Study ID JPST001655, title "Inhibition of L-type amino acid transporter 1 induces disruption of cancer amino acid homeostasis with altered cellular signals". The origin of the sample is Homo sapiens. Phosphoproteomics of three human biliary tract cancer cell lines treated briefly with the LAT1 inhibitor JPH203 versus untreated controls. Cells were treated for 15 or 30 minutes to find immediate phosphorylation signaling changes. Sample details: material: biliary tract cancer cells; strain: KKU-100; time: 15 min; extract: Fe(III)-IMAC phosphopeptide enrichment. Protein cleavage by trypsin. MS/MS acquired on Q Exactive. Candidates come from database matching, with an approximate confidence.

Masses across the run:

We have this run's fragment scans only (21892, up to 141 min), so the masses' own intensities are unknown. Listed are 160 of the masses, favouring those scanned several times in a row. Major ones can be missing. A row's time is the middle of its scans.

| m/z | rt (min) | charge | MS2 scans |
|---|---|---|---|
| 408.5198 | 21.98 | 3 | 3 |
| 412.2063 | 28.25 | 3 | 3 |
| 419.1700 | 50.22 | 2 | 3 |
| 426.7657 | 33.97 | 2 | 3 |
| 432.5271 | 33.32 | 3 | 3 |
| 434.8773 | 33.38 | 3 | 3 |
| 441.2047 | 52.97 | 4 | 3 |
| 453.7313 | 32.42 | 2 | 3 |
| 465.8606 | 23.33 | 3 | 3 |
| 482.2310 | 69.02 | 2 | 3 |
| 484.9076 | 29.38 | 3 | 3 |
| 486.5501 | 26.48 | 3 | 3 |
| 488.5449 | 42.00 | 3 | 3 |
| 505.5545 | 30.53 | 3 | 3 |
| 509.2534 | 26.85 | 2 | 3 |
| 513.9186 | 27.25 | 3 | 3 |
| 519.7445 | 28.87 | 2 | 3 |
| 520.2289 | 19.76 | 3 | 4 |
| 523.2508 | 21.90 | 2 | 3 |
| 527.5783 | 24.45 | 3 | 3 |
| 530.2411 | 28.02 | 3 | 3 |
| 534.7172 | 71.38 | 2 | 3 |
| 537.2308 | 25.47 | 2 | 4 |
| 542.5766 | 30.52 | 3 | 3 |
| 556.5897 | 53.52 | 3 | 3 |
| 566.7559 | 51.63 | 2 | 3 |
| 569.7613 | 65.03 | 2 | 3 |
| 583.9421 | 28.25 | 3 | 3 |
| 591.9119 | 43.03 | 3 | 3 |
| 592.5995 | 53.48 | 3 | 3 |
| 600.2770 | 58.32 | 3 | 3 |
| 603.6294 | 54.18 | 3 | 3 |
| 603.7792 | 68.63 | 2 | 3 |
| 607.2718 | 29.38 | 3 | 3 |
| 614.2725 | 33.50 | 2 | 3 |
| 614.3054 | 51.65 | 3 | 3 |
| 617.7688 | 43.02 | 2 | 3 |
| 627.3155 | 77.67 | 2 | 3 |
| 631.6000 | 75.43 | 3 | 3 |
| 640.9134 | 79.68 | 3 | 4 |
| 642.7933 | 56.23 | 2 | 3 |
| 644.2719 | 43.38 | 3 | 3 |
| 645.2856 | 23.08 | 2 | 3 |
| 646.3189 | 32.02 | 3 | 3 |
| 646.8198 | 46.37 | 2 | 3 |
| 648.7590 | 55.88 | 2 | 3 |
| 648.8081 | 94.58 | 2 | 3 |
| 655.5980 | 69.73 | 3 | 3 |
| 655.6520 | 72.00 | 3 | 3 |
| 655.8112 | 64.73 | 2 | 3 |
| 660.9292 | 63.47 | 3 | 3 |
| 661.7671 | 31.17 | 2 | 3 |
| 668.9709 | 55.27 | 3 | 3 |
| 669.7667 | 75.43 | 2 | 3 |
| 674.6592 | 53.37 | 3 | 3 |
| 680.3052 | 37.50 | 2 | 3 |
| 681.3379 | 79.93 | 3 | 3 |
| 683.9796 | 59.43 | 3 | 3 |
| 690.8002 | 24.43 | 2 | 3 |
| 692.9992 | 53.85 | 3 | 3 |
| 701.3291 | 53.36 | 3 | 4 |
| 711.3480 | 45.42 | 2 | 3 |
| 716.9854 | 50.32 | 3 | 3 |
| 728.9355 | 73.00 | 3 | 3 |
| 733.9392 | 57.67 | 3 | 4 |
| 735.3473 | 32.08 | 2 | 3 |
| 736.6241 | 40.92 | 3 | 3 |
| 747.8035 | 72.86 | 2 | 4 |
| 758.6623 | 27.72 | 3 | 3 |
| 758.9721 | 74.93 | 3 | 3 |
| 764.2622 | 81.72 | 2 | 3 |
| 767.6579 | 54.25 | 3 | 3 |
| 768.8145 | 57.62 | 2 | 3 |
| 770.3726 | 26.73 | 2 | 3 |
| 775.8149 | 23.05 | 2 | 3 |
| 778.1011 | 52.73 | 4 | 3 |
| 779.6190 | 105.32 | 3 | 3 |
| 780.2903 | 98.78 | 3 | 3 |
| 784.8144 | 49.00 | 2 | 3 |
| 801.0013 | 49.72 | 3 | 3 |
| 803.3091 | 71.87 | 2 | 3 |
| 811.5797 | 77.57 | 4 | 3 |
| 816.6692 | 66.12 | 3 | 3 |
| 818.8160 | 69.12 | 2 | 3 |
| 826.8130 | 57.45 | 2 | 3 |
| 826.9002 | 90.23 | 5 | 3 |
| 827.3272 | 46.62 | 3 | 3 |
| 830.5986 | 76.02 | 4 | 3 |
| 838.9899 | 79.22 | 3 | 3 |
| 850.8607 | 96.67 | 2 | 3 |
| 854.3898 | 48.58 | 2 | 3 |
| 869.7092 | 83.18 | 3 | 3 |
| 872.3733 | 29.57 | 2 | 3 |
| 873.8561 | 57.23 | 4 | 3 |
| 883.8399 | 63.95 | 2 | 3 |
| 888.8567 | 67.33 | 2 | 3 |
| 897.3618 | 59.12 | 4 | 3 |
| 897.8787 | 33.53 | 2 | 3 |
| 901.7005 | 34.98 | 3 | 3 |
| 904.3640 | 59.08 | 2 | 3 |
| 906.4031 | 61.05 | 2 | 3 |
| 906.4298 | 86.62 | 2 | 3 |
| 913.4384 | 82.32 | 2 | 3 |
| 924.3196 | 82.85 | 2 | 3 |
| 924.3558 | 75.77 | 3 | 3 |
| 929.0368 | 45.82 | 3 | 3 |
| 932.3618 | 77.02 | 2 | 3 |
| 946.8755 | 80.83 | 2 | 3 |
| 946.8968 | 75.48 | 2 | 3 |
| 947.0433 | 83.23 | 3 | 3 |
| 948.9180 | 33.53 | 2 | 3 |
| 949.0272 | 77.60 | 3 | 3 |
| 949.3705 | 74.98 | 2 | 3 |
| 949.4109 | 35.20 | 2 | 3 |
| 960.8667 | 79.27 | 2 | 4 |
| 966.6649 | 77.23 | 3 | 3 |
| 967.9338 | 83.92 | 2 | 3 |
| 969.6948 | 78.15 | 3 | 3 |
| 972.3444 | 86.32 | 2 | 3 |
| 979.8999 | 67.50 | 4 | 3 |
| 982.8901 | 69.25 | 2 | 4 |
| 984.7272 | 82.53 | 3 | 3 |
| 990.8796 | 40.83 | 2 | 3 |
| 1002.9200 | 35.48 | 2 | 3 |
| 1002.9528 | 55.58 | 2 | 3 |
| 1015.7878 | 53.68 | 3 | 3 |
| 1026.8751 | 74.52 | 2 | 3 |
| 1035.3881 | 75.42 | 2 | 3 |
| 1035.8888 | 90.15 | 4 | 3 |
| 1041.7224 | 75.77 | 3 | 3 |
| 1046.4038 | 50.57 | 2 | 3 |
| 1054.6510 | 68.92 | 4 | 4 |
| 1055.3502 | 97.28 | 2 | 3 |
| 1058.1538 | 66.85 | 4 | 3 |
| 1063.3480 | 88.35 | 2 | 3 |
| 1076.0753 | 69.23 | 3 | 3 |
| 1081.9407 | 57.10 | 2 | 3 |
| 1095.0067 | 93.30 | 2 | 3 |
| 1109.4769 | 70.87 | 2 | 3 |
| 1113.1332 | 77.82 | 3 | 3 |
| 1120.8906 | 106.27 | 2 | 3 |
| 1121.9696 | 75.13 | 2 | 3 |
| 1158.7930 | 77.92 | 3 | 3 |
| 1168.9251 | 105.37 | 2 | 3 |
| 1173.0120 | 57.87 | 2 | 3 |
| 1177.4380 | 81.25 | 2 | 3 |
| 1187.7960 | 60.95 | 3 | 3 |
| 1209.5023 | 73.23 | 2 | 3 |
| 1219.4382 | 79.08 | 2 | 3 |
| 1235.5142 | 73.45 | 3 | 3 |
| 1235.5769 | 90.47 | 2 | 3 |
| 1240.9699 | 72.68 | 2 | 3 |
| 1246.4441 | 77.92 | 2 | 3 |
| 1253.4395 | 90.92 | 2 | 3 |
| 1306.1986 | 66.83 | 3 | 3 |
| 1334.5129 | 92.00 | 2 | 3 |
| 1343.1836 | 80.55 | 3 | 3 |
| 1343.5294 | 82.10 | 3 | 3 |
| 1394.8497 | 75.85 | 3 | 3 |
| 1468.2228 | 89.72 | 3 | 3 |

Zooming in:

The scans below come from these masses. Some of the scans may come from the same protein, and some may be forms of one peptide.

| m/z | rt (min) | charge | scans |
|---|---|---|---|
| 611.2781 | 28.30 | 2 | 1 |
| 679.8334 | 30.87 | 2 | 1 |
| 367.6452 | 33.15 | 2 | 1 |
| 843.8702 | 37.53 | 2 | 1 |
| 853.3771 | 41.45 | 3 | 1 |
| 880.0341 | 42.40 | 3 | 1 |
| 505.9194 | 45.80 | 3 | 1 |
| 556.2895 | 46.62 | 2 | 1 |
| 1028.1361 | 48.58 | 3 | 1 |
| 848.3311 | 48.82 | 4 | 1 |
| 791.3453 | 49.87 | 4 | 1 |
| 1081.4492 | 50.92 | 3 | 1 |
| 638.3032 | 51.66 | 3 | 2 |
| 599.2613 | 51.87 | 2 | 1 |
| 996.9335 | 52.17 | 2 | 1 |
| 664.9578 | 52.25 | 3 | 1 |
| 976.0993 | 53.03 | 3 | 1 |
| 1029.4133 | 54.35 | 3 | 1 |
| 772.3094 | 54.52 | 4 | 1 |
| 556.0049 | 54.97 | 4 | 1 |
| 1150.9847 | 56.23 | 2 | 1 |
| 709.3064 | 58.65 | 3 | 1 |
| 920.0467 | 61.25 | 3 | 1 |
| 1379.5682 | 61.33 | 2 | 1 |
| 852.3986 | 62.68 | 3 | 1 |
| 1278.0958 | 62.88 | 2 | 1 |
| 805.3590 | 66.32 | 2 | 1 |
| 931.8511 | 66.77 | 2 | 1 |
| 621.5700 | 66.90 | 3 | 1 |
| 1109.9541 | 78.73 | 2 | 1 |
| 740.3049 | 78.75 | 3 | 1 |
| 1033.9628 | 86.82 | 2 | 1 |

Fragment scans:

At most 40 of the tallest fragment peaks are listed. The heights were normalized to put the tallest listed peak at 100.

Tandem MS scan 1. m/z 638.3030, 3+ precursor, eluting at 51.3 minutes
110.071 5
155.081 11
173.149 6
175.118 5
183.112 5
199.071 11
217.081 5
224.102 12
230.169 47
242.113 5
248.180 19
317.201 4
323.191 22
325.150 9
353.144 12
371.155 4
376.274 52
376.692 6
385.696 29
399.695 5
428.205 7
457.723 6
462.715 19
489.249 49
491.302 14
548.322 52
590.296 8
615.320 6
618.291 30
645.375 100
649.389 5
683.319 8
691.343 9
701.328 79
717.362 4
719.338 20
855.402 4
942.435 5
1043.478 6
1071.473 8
ID: [+229.1629]-SGDET[+79.9663]PGSEVPGDK[+229.1629] (prob. 0.80); alternatively [+229.1629]-SGDETPGS[+79.9663]EVPGDK[+229.1629] (prob. 0.15)
Localization is not certain.
Protein: Heterogeneous nuclear ribonucleoprotein U-like protein 2 (HNRNPUL2, Q1KMD3)
Peak assignments, assuming the first:
* 645.375 = y4
* 701.328 = b5-H3PO4
* 376.274 = y1
* 548.322 = y3
* 489.249 = b3
* 230.169 = intact tag
* 618.291 = b4
* 323.191 = y4 2+
* 491.302 = y2
* 224.102 = PGS-H2O internal
* 155.081 = PG internal
* 199.071 = SE-H2O internal
* 590.296 = a4
* 1071.473 = b9-H3PO4
* 942.435 = b8-H3PO4
* 217.081 = SE internal
* 242.113 = PGS internal
* 855.402 = b7-H3PO4
* 371.155 = PGSE internal
* 317.201 = b1

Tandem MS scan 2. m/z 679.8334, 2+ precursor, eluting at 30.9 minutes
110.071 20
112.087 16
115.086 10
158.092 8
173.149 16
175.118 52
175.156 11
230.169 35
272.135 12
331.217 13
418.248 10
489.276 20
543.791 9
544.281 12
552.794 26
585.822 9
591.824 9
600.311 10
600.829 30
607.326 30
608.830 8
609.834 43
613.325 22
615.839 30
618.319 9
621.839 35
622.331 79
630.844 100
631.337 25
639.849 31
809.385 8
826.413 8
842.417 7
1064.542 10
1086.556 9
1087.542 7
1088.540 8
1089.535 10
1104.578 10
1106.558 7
ID: [+229.1629]-TSS[+79.9663]RESLNR (prob. 0.90); alternatively [+229.1629]-TS[+79.9663]SRESLNR (prob. 0.05)
Localization is not certain.
Protein: Golgin subfamily A member 4 (GOLGA4, Q13439)
Peak assignments, assuming the first:
* 630.844 = prec-H3PO4 2+
* 175.118 = y1
* 230.169 = intact tag
* 489.276 = y4
* 112.087 = immonium R-NH3
* 331.217 = b1
* 272.135 = y2-NH3
* 600.311 = y5-H2O
* 418.248 = b2
* 543.791 = b8-H3PO4 2+
* 618.319 = y5
* 158.092 = y1-NH3

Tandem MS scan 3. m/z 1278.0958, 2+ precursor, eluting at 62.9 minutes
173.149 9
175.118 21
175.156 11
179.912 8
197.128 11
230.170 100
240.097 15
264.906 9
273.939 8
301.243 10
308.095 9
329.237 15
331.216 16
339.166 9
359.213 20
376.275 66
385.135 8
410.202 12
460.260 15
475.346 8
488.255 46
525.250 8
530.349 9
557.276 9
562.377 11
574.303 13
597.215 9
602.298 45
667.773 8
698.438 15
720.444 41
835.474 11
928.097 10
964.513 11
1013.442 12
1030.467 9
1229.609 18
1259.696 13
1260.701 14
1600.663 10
ID: [+229.1629]-EENPES[+79.9663]DGEPVVEDGTSVK[+229.1629] (prob. 0.99)
Protein: Golgin subfamily A member 4 (GOLGA4, Q13439)
Peak assignments:
* 230.170 = intact tag
* 376.275 = y1
* 488.255 = b2
* 602.298 = b3
* 720.444 = y5
* 359.213 = b1
* 331.216 = a1
* 460.260 = a2
* 1260.701 = y10 13C
* 1259.696 = y10
* 574.303 = a3
* 197.128 = PV internal
* 835.474 = y6
* 964.513 = y7
* 562.377 = y3
* 475.346 = y2

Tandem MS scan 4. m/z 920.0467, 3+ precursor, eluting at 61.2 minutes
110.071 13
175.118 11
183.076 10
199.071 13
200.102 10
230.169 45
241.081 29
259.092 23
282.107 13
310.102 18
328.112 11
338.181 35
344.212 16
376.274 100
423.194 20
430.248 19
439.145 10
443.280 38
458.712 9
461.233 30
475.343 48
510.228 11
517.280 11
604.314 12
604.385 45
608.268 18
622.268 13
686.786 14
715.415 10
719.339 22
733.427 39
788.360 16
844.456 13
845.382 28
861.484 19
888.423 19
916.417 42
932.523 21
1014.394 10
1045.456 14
ID: [+229.1629]-AESSDS[+79.9663]GAES[+79.9663]EEEEAQEEVK[+229.1629] (prob. 0.99)
Protein: Isoform 2 of Acyl-CoA-binding domain-containing protein 5 (ACBD5, Q5T8D3-2) (or a close relative)
Peak assignments:
* 376.274 = y1
* 475.343 = y2
* 604.385 = y3
* 230.169 = intact tag
* 916.417 = b8-H3PO4
* 733.427 = y4
* 241.081 = EE-H2O internal
* 845.382 = b7-H3PO4
* 259.092 = EE internal
* 719.339 = b5
* 932.523 = y6
* 430.248 = b2
* 861.484 = y5
* 788.360 = b6-H3PO4
* 1045.456 = b9-H3PO4
* 844.456 = y5-NH3
* 604.314 = b4
* 517.280 = b3
* 715.415 = y4-H2O
* 200.102 = AQ internal
* 1014.394 = b8

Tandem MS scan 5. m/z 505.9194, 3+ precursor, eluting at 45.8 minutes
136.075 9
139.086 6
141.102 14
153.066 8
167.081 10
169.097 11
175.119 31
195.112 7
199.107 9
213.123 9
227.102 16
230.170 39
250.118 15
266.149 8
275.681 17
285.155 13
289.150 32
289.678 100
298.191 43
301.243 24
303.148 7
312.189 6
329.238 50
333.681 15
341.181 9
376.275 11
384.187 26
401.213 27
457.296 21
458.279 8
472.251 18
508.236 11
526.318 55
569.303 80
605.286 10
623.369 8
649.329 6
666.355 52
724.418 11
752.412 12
ID: [+229.1629]-VQS[+79.9663]PEPPAPER (prob. 0.99)
Protein: Protein scribble homolog (SCRIB, Q14160)
Peak assignments:
* 569.303 = y5
* 526.318 = b3-H3PO4
* 666.355 = y6
* 329.238 = b1
* 230.170 = intact tag
* 175.119 = y1
* 401.213 = y3
* 384.187 = y3-NH3
* 301.243 = a1
* 457.296 = b2
* 472.251 = y4
* 227.102 = PE internal
* 333.681 = y6 2+
* 141.102 = PA-CO internal
* 285.155 = y5 2+
* 752.412 = b5-H3PO4
* 169.097 = PA internal
* 199.107 = PE-CO internal
* 266.149 = PPA internal
* 623.369 = b4-H3PO4
* 195.112 = PP internal
* 649.329 = y6-NH3

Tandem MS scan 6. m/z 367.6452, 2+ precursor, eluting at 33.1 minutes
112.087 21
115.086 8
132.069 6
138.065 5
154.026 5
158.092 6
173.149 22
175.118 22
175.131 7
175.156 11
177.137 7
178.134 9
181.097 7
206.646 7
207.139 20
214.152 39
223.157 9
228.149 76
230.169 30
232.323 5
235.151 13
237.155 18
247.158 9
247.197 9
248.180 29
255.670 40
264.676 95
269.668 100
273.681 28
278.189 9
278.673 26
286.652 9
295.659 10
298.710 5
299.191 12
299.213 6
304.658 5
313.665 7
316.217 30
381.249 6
ID: no reliable match

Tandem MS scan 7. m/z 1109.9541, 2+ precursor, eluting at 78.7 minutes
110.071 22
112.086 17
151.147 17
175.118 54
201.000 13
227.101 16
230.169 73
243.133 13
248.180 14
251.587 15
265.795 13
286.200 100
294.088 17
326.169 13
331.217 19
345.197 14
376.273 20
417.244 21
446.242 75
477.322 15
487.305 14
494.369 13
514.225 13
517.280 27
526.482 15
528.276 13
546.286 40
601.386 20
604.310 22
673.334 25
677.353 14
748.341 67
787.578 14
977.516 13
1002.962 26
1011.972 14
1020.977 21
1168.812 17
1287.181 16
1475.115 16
ID: [+229.1629]-TDASS[+79.9663]ASS[+79.9663]FLDSDELER (prob. 0.40); alternatively [+229.1629]-TDASS[+79.9663]AS[+79.9663]SFLDSDELER (prob. 0.40); alternatively [+229.1629]-TDASSAS[+79.9663]S[+79.9663]FLDSDELER (prob. 0.15)
Localization is not certain.
Protein: RNA-binding protein 39 (RBM39, Q14498)
Peak assignments, assuming the first:
* 446.242 = b2
* 230.169 = intact tag
* 748.341 = y6
* 175.118 = y1
* 546.286 = y4
* 517.280 = b3
* 673.334 = b5-H3PO4
* 604.310 = b4
* 417.244 = y3
* 331.217 = b1
* 112.086 = immonium R-NH3
* 528.276 = y4-H2O

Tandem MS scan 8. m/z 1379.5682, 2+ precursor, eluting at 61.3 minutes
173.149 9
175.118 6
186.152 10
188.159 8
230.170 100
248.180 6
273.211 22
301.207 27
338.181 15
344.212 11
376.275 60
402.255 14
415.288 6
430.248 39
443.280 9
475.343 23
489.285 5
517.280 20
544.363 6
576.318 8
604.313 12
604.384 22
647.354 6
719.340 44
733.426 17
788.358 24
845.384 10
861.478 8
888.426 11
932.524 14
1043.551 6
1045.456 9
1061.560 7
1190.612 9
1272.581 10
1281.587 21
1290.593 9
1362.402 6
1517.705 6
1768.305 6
The same neutral mass as scan 4, in a different charge state and at about the same time. Shared peaks include scan 4's b4, b5, y1, y2, y3, y4, y5 and y6.
ID: [+229.1629]-AESSDS[+79.9663]GAES[+79.9663]EEEEAQEEVK[+229.1629] (prob. 0.99)
Protein: Isoform 2 of Acyl-CoA-binding domain-containing protein 5 (ACBD5, Q5T8D3-2) (or a close relative)
Peak assignments:
* 230.170 = intact tag
* 376.275 = y1
* 719.340 = b5
* 430.248 = b2
* 301.207 = b1
* 788.358 = b6-H3PO4
* 475.343 = y2
* 273.211 = a1
* 604.384 = y3
* 517.280 = b3
* 733.426 = y4
* 932.524 = y6
* 402.255 = a2
* 604.313 = b4
* 845.384 = b7-H3PO4
* 1045.456 = b9-H3PO4
* 1190.612 = y8
* 576.318 = a4
* 861.478 = y5
* 1061.560 = y7
* 1517.705 = y11-H3PO4
* 1043.551 = y7-H2O
* 489.285 = a3

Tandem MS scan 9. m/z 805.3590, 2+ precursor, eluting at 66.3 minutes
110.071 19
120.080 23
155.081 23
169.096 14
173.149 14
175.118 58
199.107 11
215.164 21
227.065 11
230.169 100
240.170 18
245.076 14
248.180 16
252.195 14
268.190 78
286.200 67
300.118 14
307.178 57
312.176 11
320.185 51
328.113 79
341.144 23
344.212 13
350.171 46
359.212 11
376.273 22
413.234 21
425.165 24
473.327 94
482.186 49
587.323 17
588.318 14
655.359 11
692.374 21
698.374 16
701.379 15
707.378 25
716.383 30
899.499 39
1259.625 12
ID: [+229.1629]-NS[+79.9663]LES[+79.9663]ISSIDR (prob. 0.50); alternatively [+229.1629]-NS[+79.9663]LESIS[+79.9663]SIDR (prob. 0.20); alternatively [+229.1629]-NS[+79.9663]LESISS[+79.9663]IDR (prob. 0.20)
Localization is not certain.
Protein: Protein scribble homolog (SCRIB, Q14160)
Peak assignments, assuming the first:
* 230.169 = intact tag
* 175.118 = y1
* 413.234 = b2-H3PO4
* 344.212 = b1
* 655.359 = b4-H3PO4

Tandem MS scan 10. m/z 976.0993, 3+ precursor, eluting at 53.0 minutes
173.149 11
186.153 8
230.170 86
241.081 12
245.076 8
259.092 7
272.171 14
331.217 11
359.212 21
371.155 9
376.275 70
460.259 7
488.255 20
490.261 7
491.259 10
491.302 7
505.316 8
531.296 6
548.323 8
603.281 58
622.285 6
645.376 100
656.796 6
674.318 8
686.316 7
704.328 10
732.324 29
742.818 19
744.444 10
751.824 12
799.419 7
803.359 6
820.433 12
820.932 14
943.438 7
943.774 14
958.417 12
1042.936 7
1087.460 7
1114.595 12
ID: [+229.1629]-EEDEPEERS[+79.9663]GDETPGSEVPGDK[+229.1629] (prob. 0.70); alternatively [+229.1629]-EEDEPEERSGDET[+79.9663]PGSEVPGDK[+229.1629] (prob. 0.30)
Localization is not certain.
Protein: Heterogeneous nuclear ribonucleoprotein U-like protein 2 (HNRNPUL2, Q1KMD3)
Peak assignments, assuming the first:
* 645.376 = y4
* 230.170 = intact tag
* 376.275 = y1
* 603.281 = b3
* 732.324 = b4
* 359.212 = b1
* 488.255 = b2
* 742.818 = b11-H3PO4 2+
* 943.774 = prec-H3PO4 3+ 13C
* 241.081 = EE-H2O internal
* 958.417 = b6
* 1114.595 = y9
* 331.217 = a1
* 744.444 = y5
* 704.328 = a4
* 371.155 = PGSE internal
* 245.076 = ED internal
* 548.323 = y3
* 460.259 = a2
* 943.438 = prec-H3PO4 3+
* 1087.460 = b7
* 1042.936 = b17-H3PO4 2+
* 491.302 = y2
* 259.092 = EE internal
* 531.296 = y3-NH3
* 656.796 = b9-H3PO4 2+
* 622.285 = b8 2+

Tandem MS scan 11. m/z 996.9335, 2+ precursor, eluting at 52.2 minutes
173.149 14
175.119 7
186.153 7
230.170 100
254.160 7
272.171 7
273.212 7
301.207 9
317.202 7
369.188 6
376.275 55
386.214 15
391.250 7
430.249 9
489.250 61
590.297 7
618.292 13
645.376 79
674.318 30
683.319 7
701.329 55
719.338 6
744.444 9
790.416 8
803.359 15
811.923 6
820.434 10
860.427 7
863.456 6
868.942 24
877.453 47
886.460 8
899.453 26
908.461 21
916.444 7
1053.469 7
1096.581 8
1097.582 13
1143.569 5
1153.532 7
ID: [+229.1629]-SGDET[+79.9663]PGS[+79.9663]EVPGDK[+229.1629] (prob. 0.99)
Protein: Heterogeneous nuclear ribonucleoprotein U-like protein 2 (HNRNPUL2, Q1KMD3)
Peak assignments:
* 230.170 = intact tag
* 645.376 = y4
* 489.250 = b3
* 701.329 = b5-H3PO4
* 376.275 = y1
* 618.292 = b4
* 744.444 = y5
* 1096.581 = y9-H3PO4
* 590.297 = a4
* 317.202 = b1

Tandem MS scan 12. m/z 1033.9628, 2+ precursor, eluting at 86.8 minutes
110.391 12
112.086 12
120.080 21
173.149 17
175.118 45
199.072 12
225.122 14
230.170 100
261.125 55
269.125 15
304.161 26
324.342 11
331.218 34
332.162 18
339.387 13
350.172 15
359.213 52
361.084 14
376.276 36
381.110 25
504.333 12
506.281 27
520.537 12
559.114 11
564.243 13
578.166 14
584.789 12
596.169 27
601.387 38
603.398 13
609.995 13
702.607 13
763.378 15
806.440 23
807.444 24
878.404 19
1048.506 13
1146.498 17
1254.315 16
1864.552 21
ID: [+229.1629]-EFAGEDTS[+79.9663]DLFLEER (prob. 0.50); alternatively [+229.1629]-EFAGEDT[+79.9663]SDLFLEER (prob. 0.45)
Localization is not certain.
Protein: Exportin-1 (XPO1, O14980)
Peak assignments, assuming the first:
* 230.170 = intact tag
* 359.213 = b1
* 175.118 = y1
* 331.218 = a1
* 506.281 = b2
* 304.161 = y2
* 806.440 = y6
* 120.080 = immonium F
* 878.404 = b6
* 763.378 = b5
* 112.086 = immonium R-NH3

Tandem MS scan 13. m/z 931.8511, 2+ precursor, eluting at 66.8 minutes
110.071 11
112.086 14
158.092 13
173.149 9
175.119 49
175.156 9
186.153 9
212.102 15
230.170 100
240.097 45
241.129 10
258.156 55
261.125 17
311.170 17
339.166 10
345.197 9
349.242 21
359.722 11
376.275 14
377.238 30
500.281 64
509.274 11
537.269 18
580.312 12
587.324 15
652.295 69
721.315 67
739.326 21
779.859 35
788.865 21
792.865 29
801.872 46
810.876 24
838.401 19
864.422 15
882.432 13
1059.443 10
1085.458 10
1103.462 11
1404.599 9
ID: [+229.1629]-FC[+57.0215]DSPT[+79.9663]S[+79.9663]DLEM[+15.9949]R (prob. 0.60); alternatively [+229.1629]-FC[+57.0215]DS[+79.9663]PTS[+79.9663]DLEM[+15.9949]R (prob. 0.20); alternatively [+229.1629]-FC[+57.0215]DS[+79.9663]PT[+79.9663]SDLEM[+15.9949]R (prob. 0.10)
Localization is not certain.
Protein: Zinc finger protein 609 (ZNF609, O15014)
Peak assignments, assuming the first:
* 230.170 = intact tag
* 652.295 = b3
* 721.315 = b4-H2O
* 500.281 = y4-CH4SO
* 258.156 = y2-CH4SO
* 175.119 = y1
* 377.238 = b1
* 349.242 = a1
* 739.326 = b4
* 537.269 = b2
* 112.086 = immonium R-NH3
* 158.092 = y1-NH3
* 509.274 = a2

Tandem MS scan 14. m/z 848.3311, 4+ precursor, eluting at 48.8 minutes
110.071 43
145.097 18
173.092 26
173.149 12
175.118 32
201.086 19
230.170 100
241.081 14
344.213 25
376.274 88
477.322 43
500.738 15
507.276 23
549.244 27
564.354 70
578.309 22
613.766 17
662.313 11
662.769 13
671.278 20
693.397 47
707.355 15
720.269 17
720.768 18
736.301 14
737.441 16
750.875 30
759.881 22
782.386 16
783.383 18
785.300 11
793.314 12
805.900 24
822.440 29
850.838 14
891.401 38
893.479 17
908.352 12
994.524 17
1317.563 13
ID: [+229.1629]-NYAES[+79.9663]DHS[+79.9663]EDEDNDNNSATAEESTK[+229.1629] (prob. 0.80); alternatively [+229.1629]-NYAES[+79.9663]DHSEDEDNDNNS[+79.9663]ATAEESTK[+229.1629] (prob. 0.05)
Localization is not certain.
Protein: Arginine-glutamic acid dipeptide repeats protein (RERE, Q9P2R6)
Peak assignments, assuming the first:
* 230.170 = intact tag
* 376.274 = y1
* 564.354 = y3
* 693.397 = y4
* 477.322 = y2
* 110.071 = immonium H
* 891.401 = b6-H3PO4
* 822.440 = y5
* 173.092 = AT internal
* 344.213 = b1
* 507.276 = b2
* 578.309 = b3
* 201.086 = AE internal
* 145.097 = AT-CO internal
* 720.768 = b10-H3PO4 2+ 13C
* 994.524 = y7
* 720.269 = b10-H3PO4 2+
* 893.479 = y6
* 707.355 = b4

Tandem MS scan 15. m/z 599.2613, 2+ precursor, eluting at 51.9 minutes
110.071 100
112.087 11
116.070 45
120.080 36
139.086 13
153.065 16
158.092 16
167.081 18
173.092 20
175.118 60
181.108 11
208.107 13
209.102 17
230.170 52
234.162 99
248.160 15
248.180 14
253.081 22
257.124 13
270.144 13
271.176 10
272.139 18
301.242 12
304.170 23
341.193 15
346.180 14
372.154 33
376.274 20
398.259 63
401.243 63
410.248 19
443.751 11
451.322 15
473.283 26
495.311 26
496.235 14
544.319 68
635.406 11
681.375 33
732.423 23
ID: [+229.1629]-VS[+79.9663]PPAS[+79.9663]PGP (prob. 0.99)
Protein: Cyanocobalamin reductase / alkylcobalamin dealkylase (MMACHC, Q9Y4U1)
Peak assignments:
* 398.259 = b2-H3PO4
* 230.170 = intact tag
* 116.070 = y1
* 495.311 = b3-H3PO4
* 173.092 = y2
* 496.235 = b2
* 270.144 = y3
* 301.242 = a1

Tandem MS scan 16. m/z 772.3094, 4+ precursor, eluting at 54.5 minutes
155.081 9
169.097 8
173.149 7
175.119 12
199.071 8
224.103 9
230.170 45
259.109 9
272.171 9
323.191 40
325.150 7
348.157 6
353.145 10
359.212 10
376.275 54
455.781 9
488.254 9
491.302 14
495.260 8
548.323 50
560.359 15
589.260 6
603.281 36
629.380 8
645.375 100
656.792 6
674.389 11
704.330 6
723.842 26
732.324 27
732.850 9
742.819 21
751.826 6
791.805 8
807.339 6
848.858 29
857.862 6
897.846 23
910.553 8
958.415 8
ID: [+229.1629]-EEDEPEERS[+79.9663]GDET[+79.9663]PGS[+79.9663]EVPGDK[+229.1629] (prob. 0.95)
Protein: Heterogeneous nuclear ribonucleoprotein U-like protein 2 (HNRNPUL2, Q1KMD3)
Peak assignments:
* 645.375 = y4
* 376.275 = y1
* 548.323 = y3
* 230.170 = intact tag
* 323.191 = y4 2+
* 603.281 = b3
* 732.324 = b4
* 897.846 = b13-H3PO4 2+
* 742.819 = b11-H3PO4 2+
* 491.302 = y2
* 359.212 = b1
* 488.254 = b2
* 155.081 = PG internal
* 958.415 = b6
* 791.805 = b11 2+
* 807.339 = b12-H3PO4 2+
* 704.330 = a4
* 656.792 = b9-H3PO4 2+

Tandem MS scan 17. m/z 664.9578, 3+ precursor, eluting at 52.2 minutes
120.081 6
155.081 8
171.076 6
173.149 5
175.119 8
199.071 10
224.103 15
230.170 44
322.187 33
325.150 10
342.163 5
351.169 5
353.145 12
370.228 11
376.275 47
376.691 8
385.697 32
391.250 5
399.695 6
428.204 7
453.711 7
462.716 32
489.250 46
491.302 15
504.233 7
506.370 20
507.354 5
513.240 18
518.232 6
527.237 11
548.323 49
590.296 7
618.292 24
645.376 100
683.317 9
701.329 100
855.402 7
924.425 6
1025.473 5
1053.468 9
The same neutral mass as scan 11, in a different charge state and at about the same time. The peaks in common include scan 11's b3, b4, y1 and y4.
ID: [+229.1629]-SGDET[+79.9663]PGS[+79.9663]EVPGDK[+229.1629] (prob. 0.99)
Protein: Heterogeneous nuclear ribonucleoprotein U-like protein 2 (HNRNPUL2, Q1KMD3)
Peak assignments:
* 645.376 = y4
* 701.329 = b5-H3PO4
* 548.323 = y3
* 376.275 = y1
* 489.250 = b3
* 230.170 = intact tag
* 618.292 = b4
* 491.302 = y2
* 155.081 = PG internal
* 590.296 = a4
* 855.402 = b7-H3PO4

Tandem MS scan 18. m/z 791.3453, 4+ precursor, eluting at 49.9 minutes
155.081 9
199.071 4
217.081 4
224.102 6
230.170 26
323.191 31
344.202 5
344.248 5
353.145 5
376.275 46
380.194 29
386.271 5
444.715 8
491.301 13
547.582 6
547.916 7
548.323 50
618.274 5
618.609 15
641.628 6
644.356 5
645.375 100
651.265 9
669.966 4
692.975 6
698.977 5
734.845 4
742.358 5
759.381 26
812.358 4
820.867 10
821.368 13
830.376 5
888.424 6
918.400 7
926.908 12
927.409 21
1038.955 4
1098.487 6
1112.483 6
Compared with scan 16, this peptide measures about 76.14 Da heavier. The peaks in common include scan 16's y1, y2, y3, y4 and y4 2+.
ID: [+229.1629]-REEDEPEERS[+79.9663]GDET[+79.9663]PGSEVPGDK[+229.1629] (prob. 0.75); alternatively [+229.1629]-REEDEPEERS[+79.9663]GDETPGS[+79.9663]EVPGDK[+229.1629] (prob. 0.25)
Localization is not certain.
Protein: Heterogeneous nuclear ribonucleoprotein U-like protein 2 (HNRNPUL2, Q1KMD3)
Peak assignments, assuming the first:
* 645.375 = y4
* 548.323 = y3
* 376.275 = y1
* 323.191 = y4 2+
* 380.194 = b4 2+
* 759.381 = b4
* 230.170 = intact tag
* 491.301 = y2
* 821.368 = b12-H3PO4 2+ 13C
* 820.867 = b12-H3PO4 2+
* 155.081 = PG internal
* 444.715 = b5 2+
* 888.424 = b5
* 742.358 = b4-NH3
* 386.271 = b1
* 644.356 = b3
* 217.081 = SE internal
* 199.071 = SE-H2O internal
* 734.845 = b10-H3PO4 2+

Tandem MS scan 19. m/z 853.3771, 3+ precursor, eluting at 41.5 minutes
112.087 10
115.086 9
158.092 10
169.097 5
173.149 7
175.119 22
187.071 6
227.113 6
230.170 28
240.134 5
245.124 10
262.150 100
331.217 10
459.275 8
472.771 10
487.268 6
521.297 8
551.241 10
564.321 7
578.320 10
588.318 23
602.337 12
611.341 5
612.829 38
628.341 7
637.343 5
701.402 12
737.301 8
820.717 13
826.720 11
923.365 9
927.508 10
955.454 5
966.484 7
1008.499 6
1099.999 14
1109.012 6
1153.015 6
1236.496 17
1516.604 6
ID: [+229.1629]-TQEISRPNS[+79.9663]PSEGEGESSDSR (prob. 0.99)
Protein: Arginine-glutamic acid dipeptide repeats protein (RERE, Q9P2R6)
Peak assignments:
* 262.150 = y2
* 612.829 = b9-H3PO4 2+
* 230.170 = intact tag
* 588.318 = b3
* 175.119 = y1
* 1236.496 = y12
* 1099.999 = b19-H3PO4 2+
* 820.717 = prec-H3PO4 3+
* 701.402 = b4
* 472.771 = b6 2+
* 927.508 = b6-NH3
* 578.320 = b8 2+
* 245.124 = y2-NH3
* 331.217 = b1
* 551.241 = y5
* 112.087 = immonium R-NH3
* 158.092 = y1-NH3
* 923.365 = y9
* 521.297 = b7 2+
* 737.301 = y7
* 459.275 = b2
* 187.071 = EG internal
* 1516.604 = y15-H3PO4
* 955.454 = b16-H3PO4 2+

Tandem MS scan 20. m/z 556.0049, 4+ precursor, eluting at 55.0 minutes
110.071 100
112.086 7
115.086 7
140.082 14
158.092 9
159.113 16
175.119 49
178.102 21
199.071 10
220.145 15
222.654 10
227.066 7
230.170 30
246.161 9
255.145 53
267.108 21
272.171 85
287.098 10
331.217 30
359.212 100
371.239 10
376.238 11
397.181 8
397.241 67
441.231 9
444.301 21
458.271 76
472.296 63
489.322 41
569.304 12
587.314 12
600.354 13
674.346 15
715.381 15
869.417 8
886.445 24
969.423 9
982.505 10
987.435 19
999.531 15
ID: [+229.1629]-EIQN[+0.9840]GNLHES[+79.9663]DSESVPR (prob. 0.90)
Protein: Kinectin (KTN1, Q86UP2)
Peak assignments:
* 110.071 = immonium H
* 359.212 = b1
* 272.171 = y2
* 458.271 = y4
* 472.296 = b2
* 255.145 = y2-NH3
* 175.119 = y1
* 331.217 = a1
* 230.170 = intact tag
* 886.445 = b6
* 444.301 = a2
* 267.108 = HE internal
* 987.435 = y9-H3PO4
* 715.381 = b4
* 674.346 = y6
* 999.531 = b7
* 600.354 = b3
* 569.304 = y5-H2O
* 587.314 = y5
* 982.505 = b7-NH3
* 287.098 = N[+0.9840]GN internal
* 371.239 = y3
* 158.092 = y1-NH3
* 869.417 = b6-NH3
* 112.086 = immonium R-NH3

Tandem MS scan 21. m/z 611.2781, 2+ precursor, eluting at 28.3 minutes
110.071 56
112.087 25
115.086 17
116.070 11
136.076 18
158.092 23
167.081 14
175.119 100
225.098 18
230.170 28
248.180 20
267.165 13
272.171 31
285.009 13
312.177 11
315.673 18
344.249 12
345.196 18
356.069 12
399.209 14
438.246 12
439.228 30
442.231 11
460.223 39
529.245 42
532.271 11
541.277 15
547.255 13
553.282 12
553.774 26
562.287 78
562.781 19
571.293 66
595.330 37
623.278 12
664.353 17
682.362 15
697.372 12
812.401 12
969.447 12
ID: [+229.1629]-DDS[+79.9663]PVSHR (prob. 0.99)
Protein: Cyclin-dependent kinase 13 (CDK13, Q14004)
Peak assignments:
* 175.119 = y1
* 562.287 = prec-H3PO4 2+
* 110.071 = immonium H
* 529.245 = b3-H3PO4
* 460.223 = b2
* 595.330 = y5
* 230.170 = intact tag
* 112.087 = immonium R-NH3
* 158.092 = y1-NH3
* 225.098 = SH internal
* 345.196 = b1
* 664.353 = y6-H3PO4
* 399.209 = y3
* 812.401 = b6-H3PO4
* 312.177 = y2

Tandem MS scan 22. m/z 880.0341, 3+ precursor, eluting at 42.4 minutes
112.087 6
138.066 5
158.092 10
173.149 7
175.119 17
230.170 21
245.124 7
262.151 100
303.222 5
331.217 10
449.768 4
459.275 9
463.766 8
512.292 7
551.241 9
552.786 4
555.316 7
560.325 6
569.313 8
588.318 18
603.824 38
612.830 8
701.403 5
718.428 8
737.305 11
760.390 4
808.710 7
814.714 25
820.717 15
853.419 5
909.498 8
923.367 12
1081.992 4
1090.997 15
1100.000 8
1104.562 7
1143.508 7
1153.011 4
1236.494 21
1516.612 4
Compared with scan 19, this peptide measures about 79.97 Da heavier. The peaks in common include scan 19's b3, b4, y1, y2, y5, y7, y9 and y12.
ID: [+229.1629]-TQEIS[+79.9663]RPNS[+79.9663]PSEGEGESSDSR (prob. 0.90); alternatively [+229.1629]-TQEIS[+79.9663]RPNSPS[+79.9663]EGEGESSDSR (prob. 0.05)
Localization is not certain.
Protein: Arginine-glutamic acid dipeptide repeats protein (RERE, Q9P2R6)
Peak assignments, assuming the first:
* 262.151 = y2
* 230.170 = intact tag
* 1236.494 = y12
* 588.318 = b3
* 175.119 = y1
* 923.367 = y9
* 737.305 = y7
* 158.092 = y1-NH3
* 331.217 = b1
* 551.241 = y5
* 459.275 = b2
* 569.313 = b8-H3PO4 2+
* 463.766 = b6-H3PO4 2+
* 512.292 = b7-H3PO4 2+
* 245.124 = y2-NH3
* 112.087 = immonium R-NH3
* 560.325 = a3
* 303.222 = a1
* 701.403 = b4
* 1516.612 = y15-H3PO4

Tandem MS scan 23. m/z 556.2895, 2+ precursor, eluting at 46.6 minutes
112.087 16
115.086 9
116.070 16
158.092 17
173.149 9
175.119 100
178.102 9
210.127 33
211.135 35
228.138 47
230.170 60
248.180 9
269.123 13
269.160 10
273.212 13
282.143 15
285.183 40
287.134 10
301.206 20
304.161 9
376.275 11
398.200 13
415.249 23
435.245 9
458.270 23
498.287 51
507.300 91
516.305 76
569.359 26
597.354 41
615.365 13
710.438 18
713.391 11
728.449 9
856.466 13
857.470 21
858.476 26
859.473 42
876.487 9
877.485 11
ID: [+229.1629]-ANT[+79.9663]VLER (prob. 0.99)
Protein: Proton-transporting V-type ATPase complex assembly regulator TMEM9 (TMEM9, Q9P0T7)
Peak assignments:
* 175.119 = y1
* 507.300 = prec-H3PO4 2+
* 230.170 = intact tag
* 498.287 = b3-H3PO4
* 597.354 = b4-H3PO4
* 415.249 = b2
* 301.206 = b1
* 710.438 = b5-H3PO4
* 158.092 = y1-NH3
* 112.087 = immonium R-NH3
* 273.212 = a1
* 713.391 = y6-H3PO4
* 287.134 = y2-NH3
* 304.161 = y2

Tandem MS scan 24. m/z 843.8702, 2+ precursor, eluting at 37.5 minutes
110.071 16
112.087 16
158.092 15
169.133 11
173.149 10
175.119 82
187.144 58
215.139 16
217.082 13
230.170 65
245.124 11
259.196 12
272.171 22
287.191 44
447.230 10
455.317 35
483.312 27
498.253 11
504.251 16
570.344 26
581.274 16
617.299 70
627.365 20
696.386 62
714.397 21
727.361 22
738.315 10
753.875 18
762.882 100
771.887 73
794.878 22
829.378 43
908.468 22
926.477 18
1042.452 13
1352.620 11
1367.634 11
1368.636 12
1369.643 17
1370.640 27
ID: [+229.1629]-GPVSGSPDS[+79.9663]M[+15.9949]NASR (prob. 0.95)
Protein: Inhibitor of nuclear factor kappa-B kinase subunit beta (IKBKB, O14920)
Peak assignments:
* 175.119 = y1
* 230.170 = intact tag
* 696.386 = b6-H2O
* 287.191 = b1
* 455.317 = a3
* 483.312 = b3
* 570.344 = b4
* 794.878 = prec-H3PO4 2+
* 908.468 = b8-H2O
* 714.397 = b6
* 627.365 = b5
* 926.477 = b8
* 112.087 = immonium R-NH3
* 158.092 = y1-NH3
* 259.196 = a1
* 245.124 = y2-NH3
* 447.230 = y4

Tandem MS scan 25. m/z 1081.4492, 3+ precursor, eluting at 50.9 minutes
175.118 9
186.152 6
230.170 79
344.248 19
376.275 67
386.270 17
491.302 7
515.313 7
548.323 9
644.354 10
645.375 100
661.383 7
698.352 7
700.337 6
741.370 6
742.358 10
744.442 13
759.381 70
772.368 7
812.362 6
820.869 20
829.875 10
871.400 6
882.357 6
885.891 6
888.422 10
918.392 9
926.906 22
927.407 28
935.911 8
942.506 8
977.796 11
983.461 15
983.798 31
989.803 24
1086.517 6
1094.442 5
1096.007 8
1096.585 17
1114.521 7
Relative to scan 16, the neutral mass is about 156.12 Da heavier. Shared peaks include scan 16's y1, y2, y3 and y4. Moved by the same mass: that scan's b3 to 759.381 (b4 here), b4 to 888.422 (b5 here), b6 to 1114.521 (b7 here).
ID: [+229.1629]-REEDEPEERS[+79.9663]GDET[+79.9663]PGS[+79.9663]EVPGDK[+229.1629] (prob. 0.75)
Protein: Heterogeneous nuclear ribonucleoprotein U-like protein 2 (HNRNPUL2, Q1KMD3), if the peptide is right
Peak assignments:
* 645.375 = y4
* 230.170 = intact tag
* 759.381 = b4
* 376.275 = y1
* 820.869 = b12-H3PO4 2+
* 386.270 = b1
* 1096.585 = y9-H3PO4
* 744.442 = y5
* 644.354 = b3
* 888.422 = b5
* 742.358 = b4-NH3
* 548.323 = y3
* 942.506 = y7-H3PO4
* 491.302 = y2
* 1114.521 = b7
* 515.313 = b2
* 741.370 = b4-H2O
* 1086.517 = a7
* 700.337 = b9 2+
* 871.400 = b5-NH3

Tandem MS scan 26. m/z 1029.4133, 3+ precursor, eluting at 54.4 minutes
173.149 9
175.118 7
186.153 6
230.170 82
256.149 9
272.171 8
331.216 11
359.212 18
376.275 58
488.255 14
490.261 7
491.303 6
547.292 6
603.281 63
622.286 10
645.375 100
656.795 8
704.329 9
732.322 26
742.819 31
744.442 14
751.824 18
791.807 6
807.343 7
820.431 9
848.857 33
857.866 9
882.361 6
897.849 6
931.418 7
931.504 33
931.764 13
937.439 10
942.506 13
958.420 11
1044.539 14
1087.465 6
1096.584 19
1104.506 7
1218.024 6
The same neutral mass as scan 16, at another charge and at about the same time. The peaks in common include scan 16's b2, b3, b4, b6, b11 2+, y1, y2 and y4.
ID: [+229.1629]-EEDEPEERS[+79.9663]GDET[+79.9663]PGS[+79.9663]EVPGDK[+229.1629] (prob. 0.98)
Protein: Heterogeneous nuclear ribonucleoprotein U-like protein 2 (HNRNPUL2, Q1KMD3)
Peak assignments:
* 645.375 = y4
* 230.170 = intact tag
* 603.281 = b3
* 376.275 = y1
* 742.819 = b11-H3PO4 2+
* 732.322 = b4
* 1096.584 = y9-H3PO4
* 359.212 = b1
* 744.442 = y5
* 488.255 = b2
* 942.506 = y7-H3PO4
* 958.420 = b6
* 331.216 = a1
* 622.286 = b8 2+
* 704.329 = a4
* 656.795 = b9-H3PO4 2+
* 807.343 = b12-H3PO4 2+
* 1087.465 = b7
* 897.849 = b13-H3PO4 2+
* 491.303 = y2
* 791.807 = b11 2+

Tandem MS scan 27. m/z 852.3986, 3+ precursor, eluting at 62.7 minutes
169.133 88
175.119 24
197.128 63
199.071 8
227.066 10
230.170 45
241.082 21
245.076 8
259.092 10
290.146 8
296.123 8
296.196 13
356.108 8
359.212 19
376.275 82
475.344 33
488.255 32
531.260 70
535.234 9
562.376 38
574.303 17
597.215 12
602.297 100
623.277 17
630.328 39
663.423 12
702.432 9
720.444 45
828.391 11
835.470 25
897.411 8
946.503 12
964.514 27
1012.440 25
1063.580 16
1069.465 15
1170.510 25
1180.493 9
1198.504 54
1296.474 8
The same neutral mass as scan 3, in a different charge state and at about the same time. The peaks in common include that scan's b2, b3, y1, y2, y3, y5, y6 and y7.
ID: [+229.1629]-EENPES[+79.9663]DGEPVVEDGTSVK[+229.1629] (prob. 0.99)
Protein: Golgin subfamily A member 4 (GOLGA4, Q13439)
Peak assignments:
* 602.297 = b3
* 169.133 = PV-CO internal
* 376.275 = y1
* 197.128 = PV internal
* 1198.504 = b9-H3PO4
* 230.170 = intact tag
* 720.444 = y5
* 562.376 = y3
* 475.344 = y2
* 488.255 = b2
* 964.514 = y7
* 835.470 = y6
* 1012.440 = b7-H3PO4
* 359.212 = b1
* 574.303 = a3
* 1063.580 = y8
* 1069.465 = b8-H3PO4
* 296.196 = PVV internal
* 663.423 = y4
* 946.503 = y7-H2O
* 828.391 = b5
* 227.066 = ED-H2O internal
* 702.432 = y5-H2O
* 245.076 = ED internal
* 897.411 = b6-H3PO4
* 1296.474 = b9

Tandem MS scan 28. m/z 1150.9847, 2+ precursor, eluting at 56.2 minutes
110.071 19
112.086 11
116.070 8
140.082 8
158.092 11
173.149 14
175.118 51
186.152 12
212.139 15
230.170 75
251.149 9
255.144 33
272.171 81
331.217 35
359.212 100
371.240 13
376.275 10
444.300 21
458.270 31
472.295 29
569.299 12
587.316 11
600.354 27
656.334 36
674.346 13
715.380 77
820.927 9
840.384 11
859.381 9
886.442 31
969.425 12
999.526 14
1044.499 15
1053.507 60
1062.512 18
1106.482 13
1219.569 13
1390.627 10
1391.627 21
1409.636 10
Relative to scan 20, the neutral mass is about 79.96 Da heavier. Recurring here: scan 20's b4, b6, b7, y1, y2, y3, y4 and y5.
ID: [+229.1629]-EIQN[+0.9840]GNLHES[+79.9663]DS[+79.9663]ESVPR (prob. 0.90)
Protein: Kinectin (KTN1, Q86UP2)
Peak assignments:
* 359.212 = b1
* 272.171 = y2
* 715.380 = b4
* 230.170 = intact tag
* 175.118 = y1
* 656.334 = y6-H3PO4
* 331.217 = a1
* 255.144 = y2-NH3
* 458.270 = y4
* 886.442 = b6
* 472.295 = b2
* 600.354 = b3
* 444.300 = a2
* 110.071 = immonium H
* 999.526 = b7
* 371.240 = y3
* 569.299 = y5-H2O
* 587.316 = y5
* 112.086 = immonium R-NH3
* 158.092 = y1-NH3
* 251.149 = LH internal

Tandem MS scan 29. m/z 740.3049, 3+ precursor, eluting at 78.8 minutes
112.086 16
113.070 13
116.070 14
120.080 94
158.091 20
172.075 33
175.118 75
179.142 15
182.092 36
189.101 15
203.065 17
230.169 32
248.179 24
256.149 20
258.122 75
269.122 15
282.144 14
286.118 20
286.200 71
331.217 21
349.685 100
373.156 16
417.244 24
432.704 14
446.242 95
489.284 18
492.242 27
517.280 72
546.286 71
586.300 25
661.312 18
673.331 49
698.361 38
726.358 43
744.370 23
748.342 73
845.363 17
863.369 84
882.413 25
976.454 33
ID: [+229.1629]-TDAS[+79.9663]SAS[+79.9663]SFLDSDELER (prob. 0.30); alternatively [+229.1629]-TDAS[+79.9663]SASS[+79.9663]FLDSDELER (prob. 0.25); alternatively [+229.1629]-TDASS[+79.9663]ASS[+79.9663]FLDSDELER (prob. 0.15); alternatively [+229.1629]-TDASS[+79.9663]AS[+79.9663]SFLDSDELER (prob. 0.15)
Localization is not certain.
Protein: RNA-binding protein 39 (RBM39, Q14498)
Peak assignments, assuming the first:
* 446.242 = b2
* 120.080 = immonium F
* 863.369 = y7
* 175.118 = y1
* 748.342 = y6
* 517.280 = b3
* 546.286 = y4
* 673.331 = b5-H3PO4
* 976.454 = y8
* 230.169 = intact tag
* 586.300 = b4-H3PO4
* 417.244 = y3
* 744.370 = b6-H3PO4
* 331.217 = b1
* 158.091 = y1-NH3
* 661.312 = y5
* 489.284 = a3
* 203.065 = DS internal
* 845.363 = y7-H2O
* 112.086 = immonium R-NH3

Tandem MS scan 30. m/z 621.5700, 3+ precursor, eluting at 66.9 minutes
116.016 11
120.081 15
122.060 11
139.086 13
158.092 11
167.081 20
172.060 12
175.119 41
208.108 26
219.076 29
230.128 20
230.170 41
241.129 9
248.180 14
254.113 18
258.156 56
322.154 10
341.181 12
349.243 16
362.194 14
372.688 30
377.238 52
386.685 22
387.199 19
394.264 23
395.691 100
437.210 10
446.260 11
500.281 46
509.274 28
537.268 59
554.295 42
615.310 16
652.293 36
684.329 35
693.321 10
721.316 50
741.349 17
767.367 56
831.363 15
ID: [+229.1629]-FC[+57.0215]DS[+79.9663]PTS[+79.9663]DLEM[+15.9949]R (prob. 0.65); alternatively [+229.1629]-FC[+57.0215]DS[+79.9663]PT[+79.9663]SDLEM[+15.9949]R (prob. 0.30)
Localization is not certain.
Protein: Zinc finger protein 609 (ZNF609, O15014)
Peak assignments, assuming the first:
* 537.268 = b2
* 258.156 = y2-CH4SO
* 377.238 = b1
* 721.316 = b4-H3PO4
* 500.281 = y4-CH4SO
* 175.119 = y1
* 230.170 = intact tag
* 652.293 = b3
* 509.274 = a2
* 387.199 = y3-CH4SO
* 615.310 = y5-CH4SO
* 349.243 = a1
* 120.081 = immonium F
* 158.092 = y1-NH3
* 322.154 = y2

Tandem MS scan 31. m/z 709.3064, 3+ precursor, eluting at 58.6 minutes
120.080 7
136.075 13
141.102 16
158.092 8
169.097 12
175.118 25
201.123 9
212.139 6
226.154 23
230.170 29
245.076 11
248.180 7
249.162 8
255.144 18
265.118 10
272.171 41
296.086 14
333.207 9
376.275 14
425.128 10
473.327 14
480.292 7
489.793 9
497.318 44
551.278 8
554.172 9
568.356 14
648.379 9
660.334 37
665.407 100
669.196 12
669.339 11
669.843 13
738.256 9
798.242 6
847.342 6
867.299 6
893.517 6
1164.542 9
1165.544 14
ID: no peptide assigned

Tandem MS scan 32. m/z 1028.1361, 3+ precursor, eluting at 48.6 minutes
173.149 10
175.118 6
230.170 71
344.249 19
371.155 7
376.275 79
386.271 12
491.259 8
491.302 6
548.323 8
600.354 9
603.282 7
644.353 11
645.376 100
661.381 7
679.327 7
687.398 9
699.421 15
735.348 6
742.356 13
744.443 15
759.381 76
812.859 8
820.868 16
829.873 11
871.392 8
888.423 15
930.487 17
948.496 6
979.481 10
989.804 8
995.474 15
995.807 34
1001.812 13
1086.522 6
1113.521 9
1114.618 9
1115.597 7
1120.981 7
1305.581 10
ID: [+229.1629]-REEDEPEERSGDET[+79.9663]PGSEVPGDK[+229.1629] (prob. 0.45); alternatively [+229.1629]-REEDEPEERS[+79.9663]GDETPGSEVPGDK[+229.1629] (prob. 0.25); alternatively [+229.1629]-REEDEPEERSGDETPGS[+79.9663]EVPGDK[+229.1629] (prob. 0.15)
Localization is not certain.
Protein: Heterogeneous nuclear ribonucleoprotein U-like protein 2 (HNRNPUL2, Q1KMD3)
Peak assignments, assuming the first:
* 645.376 = y4
* 376.275 = y1
* 759.381 = b4
* 230.170 = intact tag
* 995.807 = prec-H3PO4 3+ 13C
* 820.868 = b12-H2O 2+
* 888.423 = b5
* 744.443 = y5
* 995.474 = prec-H3PO4 3+
* 742.356 = b4-NH3
* 386.271 = b1
* 829.873 = b12 2+
* 644.353 = b3
* 1113.521 = y19-H3PO4 2+
* 548.323 = y3
* 871.392 = b5-NH3
* 1120.981 = b18-H3PO4 2+
* 371.155 = PGSE internal
* 491.302 = y2

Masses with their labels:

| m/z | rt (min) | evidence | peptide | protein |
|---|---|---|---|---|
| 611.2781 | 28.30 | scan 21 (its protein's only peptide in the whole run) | [+229.1629]-DDS[+79.9663]PVSHR | CDK13 (rests on one peptide) |
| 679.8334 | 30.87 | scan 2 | [+229.1629]-TSS[+79.9663]RESLNR (site uncertain) | GOLGA4 |
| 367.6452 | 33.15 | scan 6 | unknown | - |
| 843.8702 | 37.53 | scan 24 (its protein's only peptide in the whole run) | [+229.1629]-GPVSGSPDS[+79.9663]M[+15.9949]NASR | IKBKB (rests on one peptide) |
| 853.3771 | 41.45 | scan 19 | [+229.1629]-TQEISRPNS[+79.9663]PSEGEGESSDSR | RERE |
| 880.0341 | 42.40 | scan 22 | [+229.1629]-TQEIS[+79.9663]RPNS[+79.9663]PSEGEGESSDSR (site uncertain) | RERE |
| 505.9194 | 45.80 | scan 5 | [+229.1629]-VQS[+79.9663]PEPPAPER | SCRIB |
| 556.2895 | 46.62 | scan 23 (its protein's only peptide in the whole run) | [+229.1629]-ANT[+79.9663]VLER | TMEM9 (rests on one peptide) |
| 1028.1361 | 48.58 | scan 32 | [+229.1629]-REEDEPEERSGDET[+79.9663]PGSEVPGDK[+229.1629] (site uncertain) | HNRNPUL2 |
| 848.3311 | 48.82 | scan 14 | [+229.1629]-NYAES[+79.9663]DHS[+79.9663]EDEDNDNNSATAEESTK[+229.1629] (site uncertain) | RERE |
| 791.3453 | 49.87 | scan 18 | [+229.1629]-REEDEPEERS[+79.9663]GDET[+79.9663]PGSEVPGDK[+229.1629] (site uncertain) | HNRNPUL2 |
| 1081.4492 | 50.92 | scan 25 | [+229.1629]-REEDEPEERS[+79.9663]GDET[+79.9663]PGS[+79.9663]EVPGDK[+229.1629] (uncertain) | HNRNPUL2, if the peptide is right |
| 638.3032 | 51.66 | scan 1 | [+229.1629]-SGDET[+79.9663]PGSEVPGDK[+229.1629] (site uncertain) | HNRNPUL2 |
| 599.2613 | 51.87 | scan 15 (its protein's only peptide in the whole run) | [+229.1629]-VS[+79.9663]PPAS[+79.9663]PGP | MMACHC (rests on one peptide) |
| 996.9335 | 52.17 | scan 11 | [+229.1629]-SGDET[+79.9663]PGS[+79.9663]EVPGDK[+229.1629] | HNRNPUL2 |
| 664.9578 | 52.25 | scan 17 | [+229.1629]-SGDET[+79.9663]PGS[+79.9663]EVPGDK[+229.1629] | HNRNPUL2 |
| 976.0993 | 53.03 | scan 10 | [+229.1629]-EEDEPEERS[+79.9663]GDETPGSEVPGDK[+229.1629] (site uncertain) | HNRNPUL2 |
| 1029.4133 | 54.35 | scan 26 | [+229.1629]-EEDEPEERS[+79.9663]GDET[+79.9663]PGS[+79.9663]EVPGDK[+229.1629] | HNRNPUL2 |
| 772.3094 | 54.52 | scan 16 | [+229.1629]-EEDEPEERS[+79.9663]GDET[+79.9663]PGS[+79.9663]EVPGDK[+229.1629] | HNRNPUL2 |
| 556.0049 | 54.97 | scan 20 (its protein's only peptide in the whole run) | [+229.1629]-EIQN[+0.9840]GNLHES[+79.9663]DSESVPR | KTN1 (rests on one peptide) |
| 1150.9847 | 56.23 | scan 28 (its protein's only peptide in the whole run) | [+229.1629]-EIQN[+0.9840]GNLHES[+79.9663]DS[+79.9663]ESVPR | KTN1 (rests on one peptide) |
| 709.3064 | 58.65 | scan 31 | unknown | - |
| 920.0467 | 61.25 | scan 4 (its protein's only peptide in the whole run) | [+229.1629]-AESSDS[+79.9663]GAES[+79.9663]EEEEAQEEVK[+229.1629] | ACBD5 (or a close relative) (rests on one peptide) |
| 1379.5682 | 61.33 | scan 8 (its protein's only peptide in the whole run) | [+229.1629]-AESSDS[+79.9663]GAES[+79.9663]EEEEAQEEVK[+229.1629] | ACBD5 (or a close relative) (rests on one peptide) |
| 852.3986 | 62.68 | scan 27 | [+229.1629]-EENPES[+79.9663]DGEPVVEDGTSVK[+229.1629] | GOLGA4 |
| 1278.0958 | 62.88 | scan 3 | [+229.1629]-EENPES[+79.9663]DGEPVVEDGTSVK[+229.1629] | GOLGA4 |
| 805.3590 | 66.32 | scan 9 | [+229.1629]-NS[+79.9663]LES[+79.9663]ISSIDR (site uncertain) | SCRIB |
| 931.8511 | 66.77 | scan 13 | [+229.1629]-FC[+57.0215]DSPT[+79.9663]S[+79.9663]DLEM[+15.9949]R (site uncertain) | ZNF609 |
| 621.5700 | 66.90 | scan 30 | [+229.1629]-FC[+57.0215]DS[+79.9663]PTS[+79.9663]DLEM[+15.9949]R (site uncertain) | ZNF609 |
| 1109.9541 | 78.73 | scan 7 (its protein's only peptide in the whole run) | [+229.1629]-TDASS[+79.9663]ASS[+79.9663]FLDSDELER (site uncertain) | RBM39 (rests on one peptide) |
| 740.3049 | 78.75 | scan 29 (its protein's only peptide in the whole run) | [+229.1629]-TDAS[+79.9663]SAS[+79.9663]SFLDSDELER (site uncertain) | RBM39 (rests on one peptide) |
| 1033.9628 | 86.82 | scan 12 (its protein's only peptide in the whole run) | [+229.1629]-EFAGEDTS[+79.9663]DLFLEER (site uncertain) | XPO1 (rests on one peptide) |

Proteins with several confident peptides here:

- Scans 1, 10, 11, 16, 17, 18, 26 and 32: 3 peptides of Heterogeneous nuclear ribonucleoprotein U-like protein 2 (HNRNPUL2, Q1KMD3). These scans cover residues 152-174 of its 747 residues. Scan 25 may belong here too.
- Scans 2, 3 and 27: 2 peptides of Golgin subfamily A member 4 (GOLGA4, Q13439). These scans cover residues 96-104 and 261-279 of its 2230 residues.
- Scans 5 and 9: 2 peptides of Protein scribble homolog (SCRIB, Q14160). These scans cover residues 1219-1229 and 1473-1483 of its 1655 residues.
- Scans 14, 19 and 22: 2 peptides of Arginine-glutamic acid dipeptide repeats protein (RERE, Q9P2R6). These scans cover residues 49-73 and 671-691 of its 1566 residues.